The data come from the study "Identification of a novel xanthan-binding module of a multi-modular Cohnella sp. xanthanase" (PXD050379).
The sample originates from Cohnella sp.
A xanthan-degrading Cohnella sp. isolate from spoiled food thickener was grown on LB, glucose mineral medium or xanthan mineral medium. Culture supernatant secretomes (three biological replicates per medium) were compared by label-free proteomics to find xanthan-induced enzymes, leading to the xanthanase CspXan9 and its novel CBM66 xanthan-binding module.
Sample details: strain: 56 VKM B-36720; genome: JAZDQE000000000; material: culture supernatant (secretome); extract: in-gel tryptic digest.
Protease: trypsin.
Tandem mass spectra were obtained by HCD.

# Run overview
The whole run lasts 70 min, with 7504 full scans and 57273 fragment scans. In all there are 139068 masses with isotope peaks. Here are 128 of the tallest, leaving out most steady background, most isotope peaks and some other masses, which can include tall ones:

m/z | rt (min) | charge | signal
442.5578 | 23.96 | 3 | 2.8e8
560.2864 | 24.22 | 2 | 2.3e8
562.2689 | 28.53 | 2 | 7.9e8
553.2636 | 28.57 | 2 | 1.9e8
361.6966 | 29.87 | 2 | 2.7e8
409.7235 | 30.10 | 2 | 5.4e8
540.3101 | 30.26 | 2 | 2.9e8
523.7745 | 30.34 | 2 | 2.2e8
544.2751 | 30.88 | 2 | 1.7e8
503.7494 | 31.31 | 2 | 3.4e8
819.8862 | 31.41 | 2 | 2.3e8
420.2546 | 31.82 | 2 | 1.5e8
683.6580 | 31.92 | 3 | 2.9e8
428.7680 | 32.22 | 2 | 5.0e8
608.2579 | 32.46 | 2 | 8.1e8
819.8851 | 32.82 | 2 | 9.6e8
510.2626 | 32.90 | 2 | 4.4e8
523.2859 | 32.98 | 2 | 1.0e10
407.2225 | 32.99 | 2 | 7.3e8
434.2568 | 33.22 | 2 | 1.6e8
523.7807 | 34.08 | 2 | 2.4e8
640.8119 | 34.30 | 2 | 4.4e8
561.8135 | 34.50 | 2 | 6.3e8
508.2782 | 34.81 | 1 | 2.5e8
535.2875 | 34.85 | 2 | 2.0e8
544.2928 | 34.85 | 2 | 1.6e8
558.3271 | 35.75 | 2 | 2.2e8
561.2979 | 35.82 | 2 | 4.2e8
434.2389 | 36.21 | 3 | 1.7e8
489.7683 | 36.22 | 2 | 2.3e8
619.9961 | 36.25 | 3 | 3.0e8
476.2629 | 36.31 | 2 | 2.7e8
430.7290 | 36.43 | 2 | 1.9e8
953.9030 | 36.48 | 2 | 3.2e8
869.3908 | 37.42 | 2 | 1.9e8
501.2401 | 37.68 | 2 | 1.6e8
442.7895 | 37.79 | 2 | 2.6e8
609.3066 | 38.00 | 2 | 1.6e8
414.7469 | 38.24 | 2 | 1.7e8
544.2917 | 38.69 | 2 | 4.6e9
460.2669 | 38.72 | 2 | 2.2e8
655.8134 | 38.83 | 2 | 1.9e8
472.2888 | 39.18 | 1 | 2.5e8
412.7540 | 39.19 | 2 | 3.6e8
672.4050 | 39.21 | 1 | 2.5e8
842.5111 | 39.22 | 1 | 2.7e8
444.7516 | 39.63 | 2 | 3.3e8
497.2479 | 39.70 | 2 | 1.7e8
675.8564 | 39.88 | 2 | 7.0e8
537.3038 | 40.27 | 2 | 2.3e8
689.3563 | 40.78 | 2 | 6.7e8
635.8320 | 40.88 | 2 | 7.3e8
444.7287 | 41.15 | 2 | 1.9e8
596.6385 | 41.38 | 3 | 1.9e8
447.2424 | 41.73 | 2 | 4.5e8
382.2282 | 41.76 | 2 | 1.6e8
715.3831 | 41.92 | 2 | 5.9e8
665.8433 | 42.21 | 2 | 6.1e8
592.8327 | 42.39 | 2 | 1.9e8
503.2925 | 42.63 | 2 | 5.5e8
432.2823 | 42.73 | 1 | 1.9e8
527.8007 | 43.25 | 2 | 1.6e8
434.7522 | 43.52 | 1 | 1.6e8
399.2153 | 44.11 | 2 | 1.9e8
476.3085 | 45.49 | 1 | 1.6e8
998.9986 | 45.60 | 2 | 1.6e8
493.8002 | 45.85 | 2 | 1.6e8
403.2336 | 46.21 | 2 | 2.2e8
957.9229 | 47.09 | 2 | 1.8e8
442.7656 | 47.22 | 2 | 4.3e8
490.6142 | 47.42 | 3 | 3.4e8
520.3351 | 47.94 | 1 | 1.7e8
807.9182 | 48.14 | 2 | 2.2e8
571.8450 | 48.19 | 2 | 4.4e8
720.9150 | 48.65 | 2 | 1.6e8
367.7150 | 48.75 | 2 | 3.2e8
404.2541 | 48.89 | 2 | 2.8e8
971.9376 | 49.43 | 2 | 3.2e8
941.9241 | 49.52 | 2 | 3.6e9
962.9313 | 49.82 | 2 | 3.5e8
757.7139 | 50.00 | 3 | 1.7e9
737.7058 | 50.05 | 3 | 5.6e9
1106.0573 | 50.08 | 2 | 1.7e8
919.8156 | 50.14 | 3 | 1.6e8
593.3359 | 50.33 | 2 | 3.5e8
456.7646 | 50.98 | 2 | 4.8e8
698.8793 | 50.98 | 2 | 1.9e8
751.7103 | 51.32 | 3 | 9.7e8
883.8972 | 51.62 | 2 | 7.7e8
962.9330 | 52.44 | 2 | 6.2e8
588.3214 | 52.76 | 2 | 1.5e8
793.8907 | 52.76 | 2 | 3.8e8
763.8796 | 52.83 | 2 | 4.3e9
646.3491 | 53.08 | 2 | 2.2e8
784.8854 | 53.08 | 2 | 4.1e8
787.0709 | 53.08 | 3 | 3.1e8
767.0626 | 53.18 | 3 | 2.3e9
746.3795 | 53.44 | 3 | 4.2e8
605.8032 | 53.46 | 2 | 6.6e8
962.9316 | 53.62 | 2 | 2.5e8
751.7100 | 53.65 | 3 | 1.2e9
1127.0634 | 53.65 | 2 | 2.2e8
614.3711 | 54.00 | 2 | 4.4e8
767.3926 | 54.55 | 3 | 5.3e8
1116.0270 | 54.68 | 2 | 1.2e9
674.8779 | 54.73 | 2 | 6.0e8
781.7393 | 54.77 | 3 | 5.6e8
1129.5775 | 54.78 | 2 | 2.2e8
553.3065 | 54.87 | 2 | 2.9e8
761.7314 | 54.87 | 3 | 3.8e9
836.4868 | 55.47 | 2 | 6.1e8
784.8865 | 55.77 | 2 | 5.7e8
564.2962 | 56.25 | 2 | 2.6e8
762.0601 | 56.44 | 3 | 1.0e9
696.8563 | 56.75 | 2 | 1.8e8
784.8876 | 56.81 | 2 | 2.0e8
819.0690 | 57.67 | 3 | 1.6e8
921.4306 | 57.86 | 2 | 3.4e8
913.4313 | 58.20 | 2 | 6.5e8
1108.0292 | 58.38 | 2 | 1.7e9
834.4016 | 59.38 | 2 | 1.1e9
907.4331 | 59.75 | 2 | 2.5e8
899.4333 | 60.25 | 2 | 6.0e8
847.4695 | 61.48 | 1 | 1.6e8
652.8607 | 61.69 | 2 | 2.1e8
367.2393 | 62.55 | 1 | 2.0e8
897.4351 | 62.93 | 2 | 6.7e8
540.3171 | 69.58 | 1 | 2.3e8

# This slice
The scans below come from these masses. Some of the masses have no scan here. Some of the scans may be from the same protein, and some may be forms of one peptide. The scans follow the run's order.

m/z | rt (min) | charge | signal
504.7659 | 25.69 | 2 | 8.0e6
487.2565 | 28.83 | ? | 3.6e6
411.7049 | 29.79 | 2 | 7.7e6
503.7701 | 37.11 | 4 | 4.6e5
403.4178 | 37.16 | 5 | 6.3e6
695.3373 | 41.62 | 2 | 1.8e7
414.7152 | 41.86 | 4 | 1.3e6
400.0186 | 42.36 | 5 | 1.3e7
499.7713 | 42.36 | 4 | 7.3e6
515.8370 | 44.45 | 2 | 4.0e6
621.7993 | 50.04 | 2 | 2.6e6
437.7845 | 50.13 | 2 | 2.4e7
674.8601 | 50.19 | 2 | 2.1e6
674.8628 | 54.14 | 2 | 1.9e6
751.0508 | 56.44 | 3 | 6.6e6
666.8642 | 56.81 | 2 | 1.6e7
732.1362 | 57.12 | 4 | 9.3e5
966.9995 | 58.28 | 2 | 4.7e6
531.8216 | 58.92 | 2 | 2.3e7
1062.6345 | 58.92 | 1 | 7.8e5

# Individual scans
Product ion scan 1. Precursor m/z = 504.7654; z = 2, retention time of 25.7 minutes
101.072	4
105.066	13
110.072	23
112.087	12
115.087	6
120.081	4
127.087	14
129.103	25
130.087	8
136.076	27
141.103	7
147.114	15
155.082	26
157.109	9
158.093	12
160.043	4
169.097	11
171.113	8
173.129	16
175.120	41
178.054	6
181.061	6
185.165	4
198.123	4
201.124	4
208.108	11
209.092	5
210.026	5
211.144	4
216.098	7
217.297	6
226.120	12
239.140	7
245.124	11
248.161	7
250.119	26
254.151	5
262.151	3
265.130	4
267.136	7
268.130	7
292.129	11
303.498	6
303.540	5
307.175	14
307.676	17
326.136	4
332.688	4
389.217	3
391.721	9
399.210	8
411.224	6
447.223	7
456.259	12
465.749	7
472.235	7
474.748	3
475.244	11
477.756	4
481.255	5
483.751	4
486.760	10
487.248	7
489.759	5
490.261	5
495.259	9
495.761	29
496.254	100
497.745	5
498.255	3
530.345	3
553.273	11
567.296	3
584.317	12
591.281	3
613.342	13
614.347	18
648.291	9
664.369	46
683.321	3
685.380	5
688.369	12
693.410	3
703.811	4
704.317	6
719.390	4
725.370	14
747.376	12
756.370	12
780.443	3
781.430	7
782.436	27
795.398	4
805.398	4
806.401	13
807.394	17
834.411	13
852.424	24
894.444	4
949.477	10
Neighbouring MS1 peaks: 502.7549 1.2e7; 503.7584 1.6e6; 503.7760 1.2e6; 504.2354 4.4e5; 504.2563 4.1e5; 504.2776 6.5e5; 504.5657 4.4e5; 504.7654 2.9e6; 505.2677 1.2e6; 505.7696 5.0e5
Matches: {"RGLEQYSR": "99%"}
Source protein: PrkA family serine protein kinase (KB449_06955, A0ABT6TCZ9, Cohnella hashimotonis)
Fragment assignments:
  175.120 y1
  262.151 y2
  553.273 y4
  795.398 y6
  852.424 y7
  456.259 b4
  584.317 b5
  747.376 b6
  834.411 b7
  157.109 y1-H2O
  158.093 y1-NH3
  245.124 y2-NH3
  268.130 y4-H2O++
  567.296 b5-NH3
  495.761 precursor-H2O++
  496.254 precursor-NH3++
  101.072 Imm-Q
  112.087 Imm-R-NH3
  136.076 Imm-Y

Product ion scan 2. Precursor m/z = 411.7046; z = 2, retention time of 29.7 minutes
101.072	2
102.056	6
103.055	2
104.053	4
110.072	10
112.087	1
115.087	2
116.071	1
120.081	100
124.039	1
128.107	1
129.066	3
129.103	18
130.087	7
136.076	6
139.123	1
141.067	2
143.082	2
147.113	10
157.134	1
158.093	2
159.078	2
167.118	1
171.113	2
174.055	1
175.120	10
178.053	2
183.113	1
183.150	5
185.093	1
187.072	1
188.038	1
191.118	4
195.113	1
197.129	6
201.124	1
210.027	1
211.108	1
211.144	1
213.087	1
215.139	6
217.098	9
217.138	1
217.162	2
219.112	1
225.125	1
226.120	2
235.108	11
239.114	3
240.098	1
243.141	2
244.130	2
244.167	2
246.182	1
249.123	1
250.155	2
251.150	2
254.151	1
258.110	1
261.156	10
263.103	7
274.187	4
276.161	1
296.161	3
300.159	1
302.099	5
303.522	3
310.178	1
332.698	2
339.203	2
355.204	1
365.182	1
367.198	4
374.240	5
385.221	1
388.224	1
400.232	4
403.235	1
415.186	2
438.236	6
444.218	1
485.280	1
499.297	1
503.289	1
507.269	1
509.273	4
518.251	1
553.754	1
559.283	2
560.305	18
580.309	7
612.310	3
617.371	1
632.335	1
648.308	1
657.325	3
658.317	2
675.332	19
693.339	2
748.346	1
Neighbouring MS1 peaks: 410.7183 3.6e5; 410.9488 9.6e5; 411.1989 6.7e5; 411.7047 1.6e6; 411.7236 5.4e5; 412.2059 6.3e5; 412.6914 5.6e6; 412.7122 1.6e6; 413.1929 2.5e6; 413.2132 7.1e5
Matches: {"FDGELNK": "99%"}
Source protein: PrkA family serine protein kinase (KB449_06955, A0ABT6TCZ9, Cohnella hashimotonis)
Fragment assignments:
  147.113 y1
  261.156 y2
  374.240 y3
  560.305 y5
  675.332 y6
  263.103 b2
  129.103 y1-H2O
  130.087 y1-NH3
  244.130 y2-NH3
  243.141 y4-H2O++
  657.325 y6-H2O
  235.108 a2
  159.078 int(GE-CO)
  187.072 int(GE)
  302.099 int(DGE)
  415.186 int(DGEL)
  102.056 Imm-E
  120.081 Imm-F

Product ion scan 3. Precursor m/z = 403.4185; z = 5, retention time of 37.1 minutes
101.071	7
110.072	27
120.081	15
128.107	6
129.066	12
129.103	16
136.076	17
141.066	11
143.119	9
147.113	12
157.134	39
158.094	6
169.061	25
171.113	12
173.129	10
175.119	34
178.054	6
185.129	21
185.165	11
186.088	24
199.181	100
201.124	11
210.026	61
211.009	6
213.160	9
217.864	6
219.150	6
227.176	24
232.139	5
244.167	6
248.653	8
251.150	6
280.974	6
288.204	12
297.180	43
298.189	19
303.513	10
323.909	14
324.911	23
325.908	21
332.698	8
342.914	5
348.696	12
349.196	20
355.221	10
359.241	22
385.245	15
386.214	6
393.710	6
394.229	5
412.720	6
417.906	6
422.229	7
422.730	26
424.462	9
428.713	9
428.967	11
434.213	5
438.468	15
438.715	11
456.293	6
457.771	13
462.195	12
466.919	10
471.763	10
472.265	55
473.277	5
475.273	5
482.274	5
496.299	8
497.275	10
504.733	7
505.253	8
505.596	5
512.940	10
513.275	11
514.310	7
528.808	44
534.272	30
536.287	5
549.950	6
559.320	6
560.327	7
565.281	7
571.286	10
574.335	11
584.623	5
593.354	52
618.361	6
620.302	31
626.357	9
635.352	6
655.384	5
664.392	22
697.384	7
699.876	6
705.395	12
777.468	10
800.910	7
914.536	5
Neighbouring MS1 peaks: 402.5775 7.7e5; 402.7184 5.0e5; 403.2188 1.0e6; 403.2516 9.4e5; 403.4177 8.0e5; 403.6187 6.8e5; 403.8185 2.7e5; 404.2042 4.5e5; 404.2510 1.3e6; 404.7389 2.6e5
Matches: {"LIGQSDM(ox)SHIHIAPHALR with an M+1 precursor": "98%"}
Source protein: PrkA family serine protein kinase (KB449_06955, A0ABT6TCZ9, Cohnella hashimotonis)
Fragment assignments:
  175.119 y1
  288.204 y2
  359.241 y3
  496.299 y4
  248.653 y4++
  593.354 y5
  297.180 y5++
  664.392 y6
  332.698 y6++
  777.468 y7
  914.536 y8
  457.771 y8++
  514.310 y9++
  626.357 y11++
  417.906 y11+++
  699.876 y12++
  466.919 y12+++
  800.910 y14++
  534.272 y14+++
  227.176 b2
  158.094 y1-NH3
  574.335 y10-NH3++
  199.181 a2
  101.071 Imm-Q
  110.072 Imm-H

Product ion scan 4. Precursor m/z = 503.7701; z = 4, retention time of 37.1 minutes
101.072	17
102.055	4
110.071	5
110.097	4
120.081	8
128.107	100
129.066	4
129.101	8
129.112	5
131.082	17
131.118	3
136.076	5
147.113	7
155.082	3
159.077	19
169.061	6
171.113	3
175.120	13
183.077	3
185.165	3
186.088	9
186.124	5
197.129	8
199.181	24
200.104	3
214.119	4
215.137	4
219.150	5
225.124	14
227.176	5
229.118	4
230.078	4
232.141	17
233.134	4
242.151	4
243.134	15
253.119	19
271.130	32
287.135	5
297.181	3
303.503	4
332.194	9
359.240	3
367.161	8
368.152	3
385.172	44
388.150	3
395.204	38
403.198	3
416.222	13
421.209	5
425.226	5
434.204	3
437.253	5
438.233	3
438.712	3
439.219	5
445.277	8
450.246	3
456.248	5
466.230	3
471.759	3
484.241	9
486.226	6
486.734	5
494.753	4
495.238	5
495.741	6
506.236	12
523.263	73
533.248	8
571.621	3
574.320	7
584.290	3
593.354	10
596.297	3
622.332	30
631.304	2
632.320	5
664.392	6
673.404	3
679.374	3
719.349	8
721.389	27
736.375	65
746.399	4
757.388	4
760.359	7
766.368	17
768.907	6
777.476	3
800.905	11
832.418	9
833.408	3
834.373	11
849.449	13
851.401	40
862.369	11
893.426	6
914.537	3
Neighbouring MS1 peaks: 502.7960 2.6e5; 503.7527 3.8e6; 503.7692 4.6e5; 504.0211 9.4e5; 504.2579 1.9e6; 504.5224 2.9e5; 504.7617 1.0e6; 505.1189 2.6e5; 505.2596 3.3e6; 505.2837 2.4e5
Matches: {"LIGQSDM(ox)SHIHIAPHALR": "90%"}
Source protein: PrkA family serine protein kinase (KB449_06955, A0ABT6TCZ9, Cohnella hashimotonis)
Fragment assignments:
  175.120 y1
  359.240 y3
  593.354 y5
  297.181 y5++
  664.392 y6
  777.476 y7
  914.537 y8
  757.388 y13++
  800.905 y14++
  227.176 b2
  768.907 y14-CH4SO++
  199.181 a2
  101.072 Imm-Q
  110.071 Imm-H
  129.112 Imm-R

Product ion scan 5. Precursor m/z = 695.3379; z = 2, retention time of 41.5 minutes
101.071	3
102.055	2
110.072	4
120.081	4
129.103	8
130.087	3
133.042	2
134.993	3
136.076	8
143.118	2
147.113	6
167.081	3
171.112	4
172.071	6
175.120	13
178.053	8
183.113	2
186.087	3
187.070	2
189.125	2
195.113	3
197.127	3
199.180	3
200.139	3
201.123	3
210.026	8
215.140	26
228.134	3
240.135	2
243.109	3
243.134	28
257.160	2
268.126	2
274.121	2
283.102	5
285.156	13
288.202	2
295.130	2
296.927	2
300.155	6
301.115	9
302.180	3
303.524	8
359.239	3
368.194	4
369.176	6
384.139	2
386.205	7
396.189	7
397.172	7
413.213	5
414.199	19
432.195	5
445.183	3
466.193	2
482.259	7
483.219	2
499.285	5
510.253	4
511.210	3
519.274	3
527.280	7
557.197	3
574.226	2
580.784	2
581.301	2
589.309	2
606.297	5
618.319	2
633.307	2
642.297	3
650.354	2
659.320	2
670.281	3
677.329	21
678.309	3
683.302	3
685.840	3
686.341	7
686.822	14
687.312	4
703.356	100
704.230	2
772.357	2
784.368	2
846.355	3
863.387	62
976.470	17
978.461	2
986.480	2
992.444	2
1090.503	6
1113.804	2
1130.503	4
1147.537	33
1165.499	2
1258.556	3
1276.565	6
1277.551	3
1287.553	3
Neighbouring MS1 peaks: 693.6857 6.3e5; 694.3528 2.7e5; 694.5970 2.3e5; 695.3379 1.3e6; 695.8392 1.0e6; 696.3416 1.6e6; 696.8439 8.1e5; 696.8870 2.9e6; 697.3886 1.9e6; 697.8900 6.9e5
Matches: {"IEGNLC(cam)PSC(cam)ALR": "99%"}
Source protein: PrkA family serine protein kinase (KB449_06955, A0ABT6TCZ9, Cohnella hashimotonis)
Fragment assignments:
  175.120 y1
  288.202 y2
  359.239 y3
  519.274 y4
  606.297 y5
  703.356 y6
  863.387 y7
  432.195 y7++
  976.470 y8
  1090.503 y9
  1147.537 y10
  1276.565 y11
  243.134 b2
  300.155 b3
  414.199 b4
  527.280 b5
  687.312 b6
  784.368 b7
  846.355 y7-NH3
  1130.503 y10-NH3
  1258.556 y11-H2O
  396.189 b4-H2O
  397.172 b4-NH3
  510.253 b5-NH3
  670.281 b6-NH3
  215.140 a2
  386.205 a4
  499.285 a5
  659.320 a6
  686.341 precursor-H2O++
  686.822 precursor-NH3++
  172.071 int(GN)
  187.070 int(EG)
  200.139 int(NL-CO)
  228.134 int(NL)
  274.121 int(LC(cam))
  283.102 int(EGN-H2O)
  285.156 int(GNL)
  301.115 int(EGN)
  445.183 int(GNLC(cam))
  102.055 Imm-E
  133.042 Imm-C(cam)

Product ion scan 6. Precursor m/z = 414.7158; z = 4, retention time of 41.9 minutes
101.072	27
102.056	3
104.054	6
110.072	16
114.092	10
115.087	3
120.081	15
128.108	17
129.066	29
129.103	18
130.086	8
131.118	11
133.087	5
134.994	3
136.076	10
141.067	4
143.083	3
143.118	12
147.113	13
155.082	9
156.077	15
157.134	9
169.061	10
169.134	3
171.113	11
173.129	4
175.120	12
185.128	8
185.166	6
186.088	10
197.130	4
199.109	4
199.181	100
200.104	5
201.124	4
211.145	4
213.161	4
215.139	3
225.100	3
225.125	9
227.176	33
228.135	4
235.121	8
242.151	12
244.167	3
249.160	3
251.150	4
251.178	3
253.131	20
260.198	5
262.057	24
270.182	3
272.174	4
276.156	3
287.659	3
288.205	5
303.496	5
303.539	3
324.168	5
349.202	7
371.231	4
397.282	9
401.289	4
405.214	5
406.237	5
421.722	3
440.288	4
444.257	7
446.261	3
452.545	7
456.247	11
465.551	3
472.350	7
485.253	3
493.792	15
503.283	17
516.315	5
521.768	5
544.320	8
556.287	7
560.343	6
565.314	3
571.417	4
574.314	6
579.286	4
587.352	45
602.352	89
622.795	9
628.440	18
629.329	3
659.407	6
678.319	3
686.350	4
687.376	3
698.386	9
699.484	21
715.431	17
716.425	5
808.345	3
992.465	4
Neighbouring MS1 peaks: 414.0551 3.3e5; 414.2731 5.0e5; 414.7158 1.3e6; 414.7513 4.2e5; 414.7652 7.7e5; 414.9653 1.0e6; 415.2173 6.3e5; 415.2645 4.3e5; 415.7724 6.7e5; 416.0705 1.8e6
Against scan 4, this peptide measures about 356.22 Da lighter. Recurring here: that scan's b2. Moved by the same mass, divided by the ion's charge: scan 4's y13++ to 579.286 (y10++ here), y14++ to 622.795 (y11++ here).
Matches: {"LIGQSDMSHIHIAPH": "98%"}
Source protein: PrkA family serine protein kinase (KB449_06955, A0ABT6TCZ9, Cohnella hashimotonis)
Fragment assignments:
  156.077 y1
  253.131 y2
  324.168 y3
  574.314 y5
  287.659 y5++
  456.247 y8++
  521.768 y9++
  579.286 y10++
  622.795 y11++
  227.176 b2
  235.121 y2-H2O
  678.319 y12-NH3++
  199.181 a2
  101.072 Imm-Q
  104.054 Imm-M
  110.072 Imm-H

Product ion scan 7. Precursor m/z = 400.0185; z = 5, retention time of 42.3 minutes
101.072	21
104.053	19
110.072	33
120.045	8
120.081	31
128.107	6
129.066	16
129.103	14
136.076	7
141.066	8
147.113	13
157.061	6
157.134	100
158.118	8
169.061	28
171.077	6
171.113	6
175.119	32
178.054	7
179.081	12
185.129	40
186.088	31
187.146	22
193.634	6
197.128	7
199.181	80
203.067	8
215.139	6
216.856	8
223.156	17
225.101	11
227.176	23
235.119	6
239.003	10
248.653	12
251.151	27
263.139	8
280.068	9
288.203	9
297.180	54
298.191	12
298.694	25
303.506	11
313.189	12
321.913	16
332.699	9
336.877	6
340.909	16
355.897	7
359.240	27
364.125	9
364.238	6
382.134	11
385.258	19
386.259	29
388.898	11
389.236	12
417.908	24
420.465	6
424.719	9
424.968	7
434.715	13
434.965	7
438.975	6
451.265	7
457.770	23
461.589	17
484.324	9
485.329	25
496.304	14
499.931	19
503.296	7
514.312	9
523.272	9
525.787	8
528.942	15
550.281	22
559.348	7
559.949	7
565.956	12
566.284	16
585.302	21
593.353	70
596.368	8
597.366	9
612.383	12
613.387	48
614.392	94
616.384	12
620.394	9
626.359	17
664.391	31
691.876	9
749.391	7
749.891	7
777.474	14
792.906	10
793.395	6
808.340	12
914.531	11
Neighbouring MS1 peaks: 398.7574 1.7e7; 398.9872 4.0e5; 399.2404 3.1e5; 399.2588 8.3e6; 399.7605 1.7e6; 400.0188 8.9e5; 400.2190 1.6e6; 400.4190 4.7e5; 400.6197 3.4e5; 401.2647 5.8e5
Relative to scan 4, this peptide measures about 16.00 Da lighter. Recurring here: that scan's b2, y1, y3, y5, y5++, y6, y7 and y8. Shifted by that mass, divided by the ion's charge: scan 4's y13++ to 749.391, y14++ to 792.906.
Matches: {"LIGQSDMSHIHIAPHALR": "99%"}
Source protein: PrkA family serine protein kinase (KB449_06955, A0ABT6TCZ9, Cohnella hashimotonis)
Fragment assignments:
  175.119 y1
  288.203 y2
  359.240 y3
  496.304 y4
  248.653 y4++
  593.353 y5
  297.180 y5++
  664.391 y6
  332.699 y6++
  777.474 y7
  914.531 y8
  457.770 y8++
  514.312 y9++
  388.898 y10+++
  626.359 y11++
  417.908 y11+++
  691.876 y12++
  461.589 y12+++
  749.391 y13++
  499.931 y13+++
  792.906 y14++
  528.942 y14+++
  227.176 b2
  199.181 a2
  101.072 Imm-Q
  104.053 Imm-M
  110.072 Imm-H
  389.236 y10+++ isotope
  749.891 y13++ isotope

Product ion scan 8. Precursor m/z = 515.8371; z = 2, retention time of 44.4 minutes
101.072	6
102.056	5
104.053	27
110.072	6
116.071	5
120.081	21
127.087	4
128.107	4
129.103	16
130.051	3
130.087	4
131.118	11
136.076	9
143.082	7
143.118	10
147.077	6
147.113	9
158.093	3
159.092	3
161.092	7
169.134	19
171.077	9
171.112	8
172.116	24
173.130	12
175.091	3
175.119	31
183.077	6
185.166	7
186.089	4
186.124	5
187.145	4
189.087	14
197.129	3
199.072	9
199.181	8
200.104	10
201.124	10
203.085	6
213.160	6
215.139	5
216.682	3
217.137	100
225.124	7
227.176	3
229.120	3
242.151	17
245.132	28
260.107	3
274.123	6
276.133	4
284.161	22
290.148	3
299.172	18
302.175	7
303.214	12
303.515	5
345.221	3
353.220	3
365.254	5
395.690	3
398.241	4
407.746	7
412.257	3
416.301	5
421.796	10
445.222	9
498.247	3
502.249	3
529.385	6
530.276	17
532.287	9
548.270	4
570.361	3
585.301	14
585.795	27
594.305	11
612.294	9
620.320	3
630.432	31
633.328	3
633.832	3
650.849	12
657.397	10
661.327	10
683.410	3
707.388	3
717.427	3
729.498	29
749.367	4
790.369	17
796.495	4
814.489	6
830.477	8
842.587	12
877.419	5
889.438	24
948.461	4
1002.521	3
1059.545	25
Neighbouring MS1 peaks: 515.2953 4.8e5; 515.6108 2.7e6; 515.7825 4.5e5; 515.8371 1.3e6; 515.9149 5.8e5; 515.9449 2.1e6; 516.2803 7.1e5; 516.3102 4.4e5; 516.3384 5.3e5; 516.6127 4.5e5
Matches: {"STIVTLLKR": "99%"}
Source protein: PrkA family serine protein kinase (KB449_06955, A0ABT6TCZ9, Cohnella hashimotonis)
Fragment assignments:
  175.119 y1
  303.214 y2
  416.301 y3
  529.385 y4
  630.432 y5
  729.498 y6
  365.254 y6++
  842.587 y7
  421.796 y7++
  189.087 b2
  302.175 b3
  158.093 y1-NH3
  171.077 b2-H2O
  284.161 b3-H2O
  161.092 a2

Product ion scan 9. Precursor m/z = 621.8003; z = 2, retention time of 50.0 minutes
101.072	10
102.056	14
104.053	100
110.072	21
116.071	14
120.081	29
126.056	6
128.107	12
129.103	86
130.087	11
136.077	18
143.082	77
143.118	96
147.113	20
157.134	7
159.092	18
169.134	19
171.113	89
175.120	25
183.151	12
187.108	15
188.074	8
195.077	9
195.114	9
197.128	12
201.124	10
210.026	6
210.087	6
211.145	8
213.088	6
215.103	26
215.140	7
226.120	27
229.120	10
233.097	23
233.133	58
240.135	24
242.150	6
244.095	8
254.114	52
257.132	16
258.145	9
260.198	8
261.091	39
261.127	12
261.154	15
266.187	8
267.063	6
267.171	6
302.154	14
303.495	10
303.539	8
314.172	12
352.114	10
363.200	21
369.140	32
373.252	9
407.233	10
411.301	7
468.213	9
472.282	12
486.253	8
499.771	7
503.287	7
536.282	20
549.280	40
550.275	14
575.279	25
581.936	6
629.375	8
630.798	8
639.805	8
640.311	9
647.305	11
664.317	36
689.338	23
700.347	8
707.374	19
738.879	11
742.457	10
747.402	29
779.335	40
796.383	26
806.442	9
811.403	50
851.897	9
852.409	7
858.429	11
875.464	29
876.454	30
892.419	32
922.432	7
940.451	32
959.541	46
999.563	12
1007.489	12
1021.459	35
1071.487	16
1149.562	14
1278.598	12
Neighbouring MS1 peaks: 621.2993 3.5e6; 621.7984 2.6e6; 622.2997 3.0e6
Matches: {"GLMEFQEM(ox)LK with an M+1 precursor": "99%"}
Source protein: PrkA family serine protein kinase (KB449_06955, A0ABT6TCZ9, Cohnella hashimotonis)
Fragment assignments:
  147.113 y1
  260.198 y2
  407.233 y3
  536.282 y4
  811.403 y6
  940.451 y7
  1071.487 y8
  171.113 b2
  302.154 b3
  129.103 y1-H2O
  130.087 y1-NH3
  647.305 y5-NH3
  747.402 y6-CH4SO
  876.454 y7-CH4SO
  922.432 y7-H2O
  1007.489 y8-CH4SO
  143.118 a2
  101.072 Imm-Q
  102.056 Imm-E
  104.053 Imm-M
  120.081 Imm-F

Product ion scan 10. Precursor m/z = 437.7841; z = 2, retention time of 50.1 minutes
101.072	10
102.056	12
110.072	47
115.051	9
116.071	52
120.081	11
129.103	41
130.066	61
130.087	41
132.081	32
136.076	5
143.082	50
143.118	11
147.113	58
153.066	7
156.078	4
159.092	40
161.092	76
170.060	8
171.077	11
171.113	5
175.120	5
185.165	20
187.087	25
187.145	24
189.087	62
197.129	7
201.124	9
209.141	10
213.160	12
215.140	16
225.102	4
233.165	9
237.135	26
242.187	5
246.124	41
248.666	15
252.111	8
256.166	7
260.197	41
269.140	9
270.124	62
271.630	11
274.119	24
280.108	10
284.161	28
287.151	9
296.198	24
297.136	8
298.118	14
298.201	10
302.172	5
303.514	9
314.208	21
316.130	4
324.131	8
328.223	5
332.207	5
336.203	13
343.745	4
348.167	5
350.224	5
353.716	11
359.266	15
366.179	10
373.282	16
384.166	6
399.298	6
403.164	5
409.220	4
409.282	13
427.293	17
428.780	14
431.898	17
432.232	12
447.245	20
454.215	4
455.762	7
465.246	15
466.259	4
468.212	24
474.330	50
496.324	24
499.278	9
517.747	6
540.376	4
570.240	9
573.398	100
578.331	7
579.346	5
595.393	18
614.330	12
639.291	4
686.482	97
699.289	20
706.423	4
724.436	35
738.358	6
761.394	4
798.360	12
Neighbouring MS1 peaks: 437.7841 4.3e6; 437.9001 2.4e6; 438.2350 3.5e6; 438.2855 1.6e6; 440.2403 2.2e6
Relative to scan 8, the neutral mass is about 156.11 Da lighter. Shared peaks include scan 8's b2 and b3. Moved by the same mass: that scan's y2 to 147.113 (y1 here), y3 to 260.197 (y2 here), y4 to 373.282 (y3 here), y5 to 474.330 (y4 here), y6 to 573.398 (y5 here).
Matches: {"STIVTLLK": "99%"}
Source protein: PrkA family serine protein kinase (KB449_06955, A0ABT6TCZ9, Cohnella hashimotonis)
Fragment assignments:
  147.113 y1
  260.197 y2
  373.282 y3
  474.330 y4
  573.398 y5
  686.482 y6
  343.745 y6++
  189.087 b2
  302.172 b3
  129.103 y1-H2O
  130.087 y1-NH3
  242.187 y2-H2O
  171.077 b2-H2O
  284.161 b3-H2O
  161.092 a2
  428.780 precursor-H2O++
  296.198 int(TIV-H2O)
  314.208 int(TIV)
  328.223 int(TLL)
  427.293 int(IVTL)

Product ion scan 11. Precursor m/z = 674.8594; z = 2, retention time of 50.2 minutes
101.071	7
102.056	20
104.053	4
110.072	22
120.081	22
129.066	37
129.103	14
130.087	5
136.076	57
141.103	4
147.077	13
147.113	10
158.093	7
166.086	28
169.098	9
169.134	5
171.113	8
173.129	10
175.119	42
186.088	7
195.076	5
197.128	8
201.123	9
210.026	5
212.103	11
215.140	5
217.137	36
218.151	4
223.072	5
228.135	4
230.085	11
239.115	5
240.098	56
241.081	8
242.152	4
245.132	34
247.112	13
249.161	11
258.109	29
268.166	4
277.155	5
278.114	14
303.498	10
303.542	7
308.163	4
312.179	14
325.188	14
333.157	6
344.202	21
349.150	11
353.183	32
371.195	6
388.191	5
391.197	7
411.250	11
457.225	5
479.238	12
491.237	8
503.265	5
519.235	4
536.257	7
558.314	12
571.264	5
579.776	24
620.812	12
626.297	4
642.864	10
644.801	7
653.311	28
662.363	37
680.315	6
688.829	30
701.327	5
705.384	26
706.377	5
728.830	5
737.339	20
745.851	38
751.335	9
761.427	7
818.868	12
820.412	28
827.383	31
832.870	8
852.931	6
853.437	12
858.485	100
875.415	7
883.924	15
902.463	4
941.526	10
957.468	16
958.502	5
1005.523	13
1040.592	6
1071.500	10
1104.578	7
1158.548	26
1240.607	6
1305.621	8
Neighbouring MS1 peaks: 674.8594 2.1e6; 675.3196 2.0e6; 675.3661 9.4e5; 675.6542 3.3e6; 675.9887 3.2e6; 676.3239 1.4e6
Matches: {"MIVM(ox)PVPYNLR": "99%"}
Source protein: PrkA family serine protein kinase (KB449_06955, A0ABT6TCZ9, Cohnella hashimotonis)
Fragment assignments:
  175.119 y1
  662.363 y5
  761.427 y6
  858.485 y7
  1005.523 y8
  503.265 y8++
  245.132 b2
  344.202 b3
  491.237 b4
  158.093 y1-NH3
  941.526 y8-CH4SO
  1040.592 y9-CH4SO
  217.137 a2
  642.864 precursor-CH4SO++
  391.197 int(YNL)
  104.053 Imm-M
  136.076 Imm-Y

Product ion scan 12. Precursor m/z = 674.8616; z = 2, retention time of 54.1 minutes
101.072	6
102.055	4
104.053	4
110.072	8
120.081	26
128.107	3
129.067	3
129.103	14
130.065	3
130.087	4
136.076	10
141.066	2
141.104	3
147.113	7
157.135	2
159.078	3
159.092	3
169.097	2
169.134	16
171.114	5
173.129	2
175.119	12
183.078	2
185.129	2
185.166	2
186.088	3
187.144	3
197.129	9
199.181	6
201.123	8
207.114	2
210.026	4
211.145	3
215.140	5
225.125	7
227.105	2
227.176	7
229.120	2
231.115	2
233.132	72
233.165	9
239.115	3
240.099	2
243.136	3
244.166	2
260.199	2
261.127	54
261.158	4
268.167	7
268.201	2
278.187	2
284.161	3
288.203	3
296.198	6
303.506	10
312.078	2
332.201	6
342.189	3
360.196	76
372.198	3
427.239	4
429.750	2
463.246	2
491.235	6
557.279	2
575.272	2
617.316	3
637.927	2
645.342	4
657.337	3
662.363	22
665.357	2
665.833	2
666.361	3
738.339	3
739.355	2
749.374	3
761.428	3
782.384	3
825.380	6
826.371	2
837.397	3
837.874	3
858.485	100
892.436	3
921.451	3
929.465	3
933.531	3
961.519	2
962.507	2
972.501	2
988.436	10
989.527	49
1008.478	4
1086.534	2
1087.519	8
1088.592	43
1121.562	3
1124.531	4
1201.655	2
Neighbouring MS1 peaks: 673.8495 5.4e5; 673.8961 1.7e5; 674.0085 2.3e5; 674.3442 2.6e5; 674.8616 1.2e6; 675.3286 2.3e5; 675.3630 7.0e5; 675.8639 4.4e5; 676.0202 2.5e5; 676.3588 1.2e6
Same precursor as scan 11, but 4 min later. A modification may sit on another residue here, which would move the fragments between the two sites. Shared peaks include scan 11's b4, y1, y5, y6 and y7.
Matches: {"M(ox)IVMPVPYNLR": "99%"}
Source protein: PrkA family serine protein kinase (KB449_06955, A0ABT6TCZ9, Cohnella hashimotonis)
Fragment assignments:
  175.119 y1
  288.203 y2
  662.363 y5
  761.428 y6
  858.485 y7
  429.750 y7++
  989.527 y8
  1088.592 y9
  261.127 b2
  360.196 b3
  491.235 b4
  645.342 y5-NH3
  972.501 y8-NH3
  197.129 b2-CH4SO
  296.198 b3-CH4SO
  342.189 b3-H2O
  427.239 b4-CH4SO
  929.465 b8-H2O
  233.132 a2
  332.201 a3
  231.115 int(VM)
  104.053 Imm-M
  136.076 Imm-Y

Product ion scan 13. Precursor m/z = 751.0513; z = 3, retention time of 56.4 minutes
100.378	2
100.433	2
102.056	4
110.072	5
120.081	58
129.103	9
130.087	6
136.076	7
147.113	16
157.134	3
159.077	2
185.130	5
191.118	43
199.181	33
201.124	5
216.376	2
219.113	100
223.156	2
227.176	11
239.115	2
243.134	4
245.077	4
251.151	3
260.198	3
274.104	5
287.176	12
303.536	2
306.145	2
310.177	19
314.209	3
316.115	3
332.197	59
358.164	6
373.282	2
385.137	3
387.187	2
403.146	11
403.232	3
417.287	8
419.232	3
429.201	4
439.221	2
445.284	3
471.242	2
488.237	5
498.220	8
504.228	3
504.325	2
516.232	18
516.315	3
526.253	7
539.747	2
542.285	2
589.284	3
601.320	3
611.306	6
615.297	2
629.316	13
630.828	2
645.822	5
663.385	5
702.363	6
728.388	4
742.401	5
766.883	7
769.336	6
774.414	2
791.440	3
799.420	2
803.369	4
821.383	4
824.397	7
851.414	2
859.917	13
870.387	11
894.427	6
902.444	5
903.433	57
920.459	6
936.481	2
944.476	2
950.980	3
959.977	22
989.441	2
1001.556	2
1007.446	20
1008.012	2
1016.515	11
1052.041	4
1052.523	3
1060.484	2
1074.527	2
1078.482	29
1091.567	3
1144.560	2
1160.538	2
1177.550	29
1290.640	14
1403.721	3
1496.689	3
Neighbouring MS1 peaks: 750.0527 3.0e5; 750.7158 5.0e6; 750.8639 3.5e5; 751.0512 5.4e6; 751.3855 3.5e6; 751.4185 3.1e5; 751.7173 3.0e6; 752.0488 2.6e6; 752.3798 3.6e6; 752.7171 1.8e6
Matches: {"FALISADELIVAHTNESEYK with an M+1 precursor": "99%"}
Source protein: PrkA family serine protein kinase (KB449_06955, A0ABT6TCZ9, Cohnella hashimotonis)
Fragment assignments:
  147.113 y1
  310.177 y2
  439.221 y3
  526.253 y4
  769.336 y6
  870.387 y7
  1007.446 y8
  504.228 y8++
  1078.482 y9
  539.747 y9++
  1177.550 y10
  589.284 y10++
  1290.640 y11
  645.822 y11++
  1403.721 y12
  702.363 y12++
  766.883 y13++
  824.397 y14++
  859.917 y15++
  903.433 y16++
  959.977 y17++
  1016.515 y18++
  1052.041 y19++
  219.113 b2
  332.197 b3
  445.284 b4
  1052.523 b19++
  129.103 y1-H2O
  130.087 y1-NH3
  989.441 y8-H2O
  1060.484 y9-H2O
  1160.538 y10-NH3
  851.414 y15-NH3++
  894.427 y16-H2O++
  950.980 y17-H2O++
  1008.012 y18-NH3++
  191.118 a2
  417.287 a4
  157.134 int(AL-CO)
  159.077 int(SA)
  185.130 int(AL)
  199.181 int(LI-CO)
  201.124 int(IS)
  227.176 int(LI)
  239.115 int(HT)
  243.134 int(EL)
  245.077 int(DE)
  274.104 int(SAD)
  314.209 int(LIS)
  316.115 int(ADE)
  358.164 int(DEL)
  387.187 int(ISAD)
  403.146 int(SADE)
  429.201 int(ADEL)
  102.056 Imm-E
  110.072 Imm-H
  120.081 Imm-F
  136.076 Imm-Y

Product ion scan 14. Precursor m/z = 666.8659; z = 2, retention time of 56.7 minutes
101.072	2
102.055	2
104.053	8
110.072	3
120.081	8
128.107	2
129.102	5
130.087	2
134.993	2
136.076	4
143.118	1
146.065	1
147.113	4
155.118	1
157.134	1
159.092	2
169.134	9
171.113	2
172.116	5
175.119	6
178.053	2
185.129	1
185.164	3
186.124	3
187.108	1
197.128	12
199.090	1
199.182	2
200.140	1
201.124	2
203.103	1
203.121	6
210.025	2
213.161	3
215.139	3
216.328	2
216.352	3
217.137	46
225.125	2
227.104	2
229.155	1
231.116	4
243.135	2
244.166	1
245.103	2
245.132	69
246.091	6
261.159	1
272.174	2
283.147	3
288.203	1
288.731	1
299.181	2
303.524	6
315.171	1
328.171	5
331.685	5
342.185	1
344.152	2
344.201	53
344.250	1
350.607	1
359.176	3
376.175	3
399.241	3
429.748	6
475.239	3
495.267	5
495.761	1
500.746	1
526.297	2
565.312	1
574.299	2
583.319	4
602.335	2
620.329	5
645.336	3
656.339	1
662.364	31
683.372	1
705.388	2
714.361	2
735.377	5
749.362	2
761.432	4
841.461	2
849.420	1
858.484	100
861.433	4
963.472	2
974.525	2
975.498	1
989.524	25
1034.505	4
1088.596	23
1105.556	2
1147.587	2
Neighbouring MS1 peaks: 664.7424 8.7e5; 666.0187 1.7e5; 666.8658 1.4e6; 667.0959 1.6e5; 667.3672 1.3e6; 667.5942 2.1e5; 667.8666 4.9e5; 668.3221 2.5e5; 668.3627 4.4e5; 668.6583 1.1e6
Relative to scan 11, the neutral mass is about 15.99 Da lighter. Shared peaks include scan 11's b2, b3, y1, y5, y6 and y7. Shifted by that mass, divided by the ion's charge: scan 11's b4 to 475.239, y8 to 989.524, y8++ to 495.267.
Matches: {"MIVMPVPYNLR": "99%"}
Source protein: PrkA family serine protein kinase (KB449_06955, A0ABT6TCZ9, Cohnella hashimotonis)
Fragment assignments:
  175.119 y1
  288.203 y2
  565.312 y4
  662.364 y5
  331.685 y5++
  761.432 y6
  858.484 y7
  429.748 y7++
  989.524 y8
  495.267 y8++
  1088.596 y9
  245.132 b2
  344.201 b3
  475.239 b4
  645.336 y5-NH3
  841.461 y7-NH3
  217.137 a2
  169.134 int(PV-CO)
  185.164 int(IV-CO)
  197.128 int(PV)
  203.121 int(VM-CO)
  213.161 int(IV)
  231.116 int(VM)
  328.171 int(VMP)
  104.053 Imm-M
  136.076 Imm-Y
Likely also present: MNILFMGPPGAGK (2+), giving y1 147.113, b2 246.091, b3 359.176, y6 526.297, y7 583.319, y8 714.361, y9 861.433

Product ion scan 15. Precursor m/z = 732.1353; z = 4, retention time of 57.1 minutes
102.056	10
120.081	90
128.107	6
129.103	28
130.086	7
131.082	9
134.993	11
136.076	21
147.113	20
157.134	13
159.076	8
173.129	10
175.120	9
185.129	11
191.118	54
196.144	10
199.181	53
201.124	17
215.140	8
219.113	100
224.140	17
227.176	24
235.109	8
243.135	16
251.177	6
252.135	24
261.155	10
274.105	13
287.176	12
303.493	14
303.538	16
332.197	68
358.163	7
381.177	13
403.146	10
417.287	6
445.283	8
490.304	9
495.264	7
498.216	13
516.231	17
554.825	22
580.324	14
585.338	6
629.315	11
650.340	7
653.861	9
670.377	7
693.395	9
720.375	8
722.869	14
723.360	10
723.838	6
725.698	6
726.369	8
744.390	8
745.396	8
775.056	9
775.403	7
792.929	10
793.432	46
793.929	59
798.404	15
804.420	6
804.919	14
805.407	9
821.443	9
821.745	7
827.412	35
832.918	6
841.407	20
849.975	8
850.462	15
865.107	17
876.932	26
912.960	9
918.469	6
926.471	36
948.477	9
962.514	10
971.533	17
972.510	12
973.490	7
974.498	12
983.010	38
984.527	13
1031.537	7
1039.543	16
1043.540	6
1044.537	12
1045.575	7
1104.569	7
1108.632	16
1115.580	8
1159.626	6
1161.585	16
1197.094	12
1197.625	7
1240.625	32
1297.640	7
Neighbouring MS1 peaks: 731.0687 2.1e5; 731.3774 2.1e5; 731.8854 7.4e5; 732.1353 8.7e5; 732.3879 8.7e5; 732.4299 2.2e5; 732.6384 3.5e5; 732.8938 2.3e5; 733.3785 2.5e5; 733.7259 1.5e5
Matches: {"FALISADELIVAHTNESEYKTFIANK with an M+1 precursor": "99%"}
Source protein: PrkA family serine protein kinase (KB449_06955, A0ABT6TCZ9, Cohnella hashimotonis)
Fragment assignments:
  147.113 y1
  261.155 y2
  131.082 y2++
  693.395 y6
  841.407 y14++
  876.932 y15++
  926.471 y16++
  983.010 y17++
  1039.543 y18++
  1161.585 y20++
  1197.094 y21++
  798.404 y21+++
  219.113 b2
  332.197 b3
  445.283 b4
  1240.625 b22++
  827.412 b22+++
  865.107 b23+++
  129.103 y1-H2O
  130.086 y1-NH3
  974.498 y17-NH3++
  585.338 b6-H2O
  191.118 a2
  417.287 a4
  157.134 int(AL-CO)
  159.076 int(SA)
  173.129 int(IS-CO)
  185.129 int(AL)
  199.181 int(LI-CO)
  201.124 int(IS)
  215.140 int(EL-CO)
  227.176 int(LI)
  243.135 int(EL)
  274.105 int(SAD)
  358.163 int(DEL)
  403.146 int(SADE)
  490.304 int(KTFI)
  102.056 Imm-E
  120.081 Imm-F
  136.076 Imm-Y

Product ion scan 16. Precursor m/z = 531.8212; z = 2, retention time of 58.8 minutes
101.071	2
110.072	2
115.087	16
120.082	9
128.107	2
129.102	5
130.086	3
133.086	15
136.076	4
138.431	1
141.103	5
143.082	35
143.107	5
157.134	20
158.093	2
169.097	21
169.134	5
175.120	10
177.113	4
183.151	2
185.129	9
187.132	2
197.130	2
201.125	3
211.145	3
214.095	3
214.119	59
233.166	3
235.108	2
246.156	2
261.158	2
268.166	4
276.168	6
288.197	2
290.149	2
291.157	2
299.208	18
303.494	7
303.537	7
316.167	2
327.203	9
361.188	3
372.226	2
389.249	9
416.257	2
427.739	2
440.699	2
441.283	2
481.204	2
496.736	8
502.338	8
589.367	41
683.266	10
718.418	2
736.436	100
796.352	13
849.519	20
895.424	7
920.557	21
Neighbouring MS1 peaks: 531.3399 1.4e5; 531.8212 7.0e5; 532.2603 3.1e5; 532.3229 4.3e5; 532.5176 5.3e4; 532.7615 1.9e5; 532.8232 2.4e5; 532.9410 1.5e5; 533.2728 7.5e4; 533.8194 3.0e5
Matches: {"AAAIFSILTR": "99%"}
Source protein: PrkA family serine protein kinase (KB449_06955, A0ABT6TCZ9, Cohnella hashimotonis)
Fragment assignments:
  175.120 y1
  276.168 y2
  389.249 y3
  502.338 y4
  589.367 y5
  736.436 y6
  849.519 y7
  920.557 y8
  143.082 b2
  214.119 b3
  327.203 b4
  158.093 y1-NH3
  372.226 y3-NH3
  718.418 y6-H2O
  416.257 y7-H2O++
  115.087 a2
  299.208 a4
  157.134 int(AI-CO)
  185.129 int(AI)
  201.125 int(SI)
  233.166 int(IF-CO)
  235.108 int(FS)
  261.158 int(IF)
  120.082 Imm-F

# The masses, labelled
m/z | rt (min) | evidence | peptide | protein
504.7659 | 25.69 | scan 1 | RGLEQYSR | PrkA family serine protein kinase (A0ABT6TCZ9)
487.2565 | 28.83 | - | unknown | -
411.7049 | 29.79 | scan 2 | FDGELNK | PrkA family serine protein kinase (A0ABT6TCZ9)
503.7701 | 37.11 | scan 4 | LIGQSDM(ox)SHIHIAPHALR | PrkA family serine protein kinase (A0ABT6TCZ9)
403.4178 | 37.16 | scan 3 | LIGQSDM(ox)SHIHIAPHALR with an M+1 precursor | PrkA family serine protein kinase (A0ABT6TCZ9)
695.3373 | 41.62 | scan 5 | IEGNLC(cam)PSC(cam)ALR | PrkA family serine protein kinase (A0ABT6TCZ9)
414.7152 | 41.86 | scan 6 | LIGQSDMSHIHIAPH | PrkA family serine protein kinase (A0ABT6TCZ9)
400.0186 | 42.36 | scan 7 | LIGQSDMSHIHIAPHALR | PrkA family serine protein kinase (A0ABT6TCZ9)
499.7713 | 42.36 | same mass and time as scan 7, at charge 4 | LIGQSDMSHIHIAPHALR | PrkA family serine protein kinase (A0ABT6TCZ9)
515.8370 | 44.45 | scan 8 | STIVTLLKR | PrkA family serine protein kinase (A0ABT6TCZ9)
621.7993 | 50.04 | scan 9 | GLMEFQEM(ox)LK with an M+1 precursor | PrkA family serine protein kinase (A0ABT6TCZ9)
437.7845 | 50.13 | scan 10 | STIVTLLK | PrkA family serine protein kinase (A0ABT6TCZ9)
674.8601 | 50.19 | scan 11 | MIVM(ox)PVPYNLR | PrkA family serine protein kinase (A0ABT6TCZ9)
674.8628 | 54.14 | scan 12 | M(ox)IVMPVPYNLR | PrkA family serine protein kinase (A0ABT6TCZ9)
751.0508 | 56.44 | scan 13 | FALISADELIVAHTNESEYK with an M+1 precursor | PrkA family serine protein kinase (A0ABT6TCZ9)
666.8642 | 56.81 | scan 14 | MIVMPVPYNLR | PrkA family serine protein kinase (A0ABT6TCZ9)
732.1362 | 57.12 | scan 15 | FALISADELIVAHTNESEYKTFIANK with an M+1 precursor | PrkA family serine protein kinase (A0ABT6TCZ9)
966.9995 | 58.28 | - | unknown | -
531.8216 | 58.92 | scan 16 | AAAIFSILTR | PrkA family serine protein kinase (A0ABT6TCZ9)
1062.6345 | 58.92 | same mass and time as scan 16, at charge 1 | AAAIFSILTR | PrkA family serine protein kinase (A0ABT6TCZ9)

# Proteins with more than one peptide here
- Scans 1, 2, 3, 4, 5, 6, 7, 8, 9, 10, 11, 12, 13, 14, 15 and 16: 12 peptides of PrkA family serine protein kinase (KB449_06955, A0ABT6TCZ9, Cohnella hashimotonis). These scans cover residues 109-124, 162-173, 239-245, 249-258, 281-306, 315-325 and 336-363 of its 631 residues.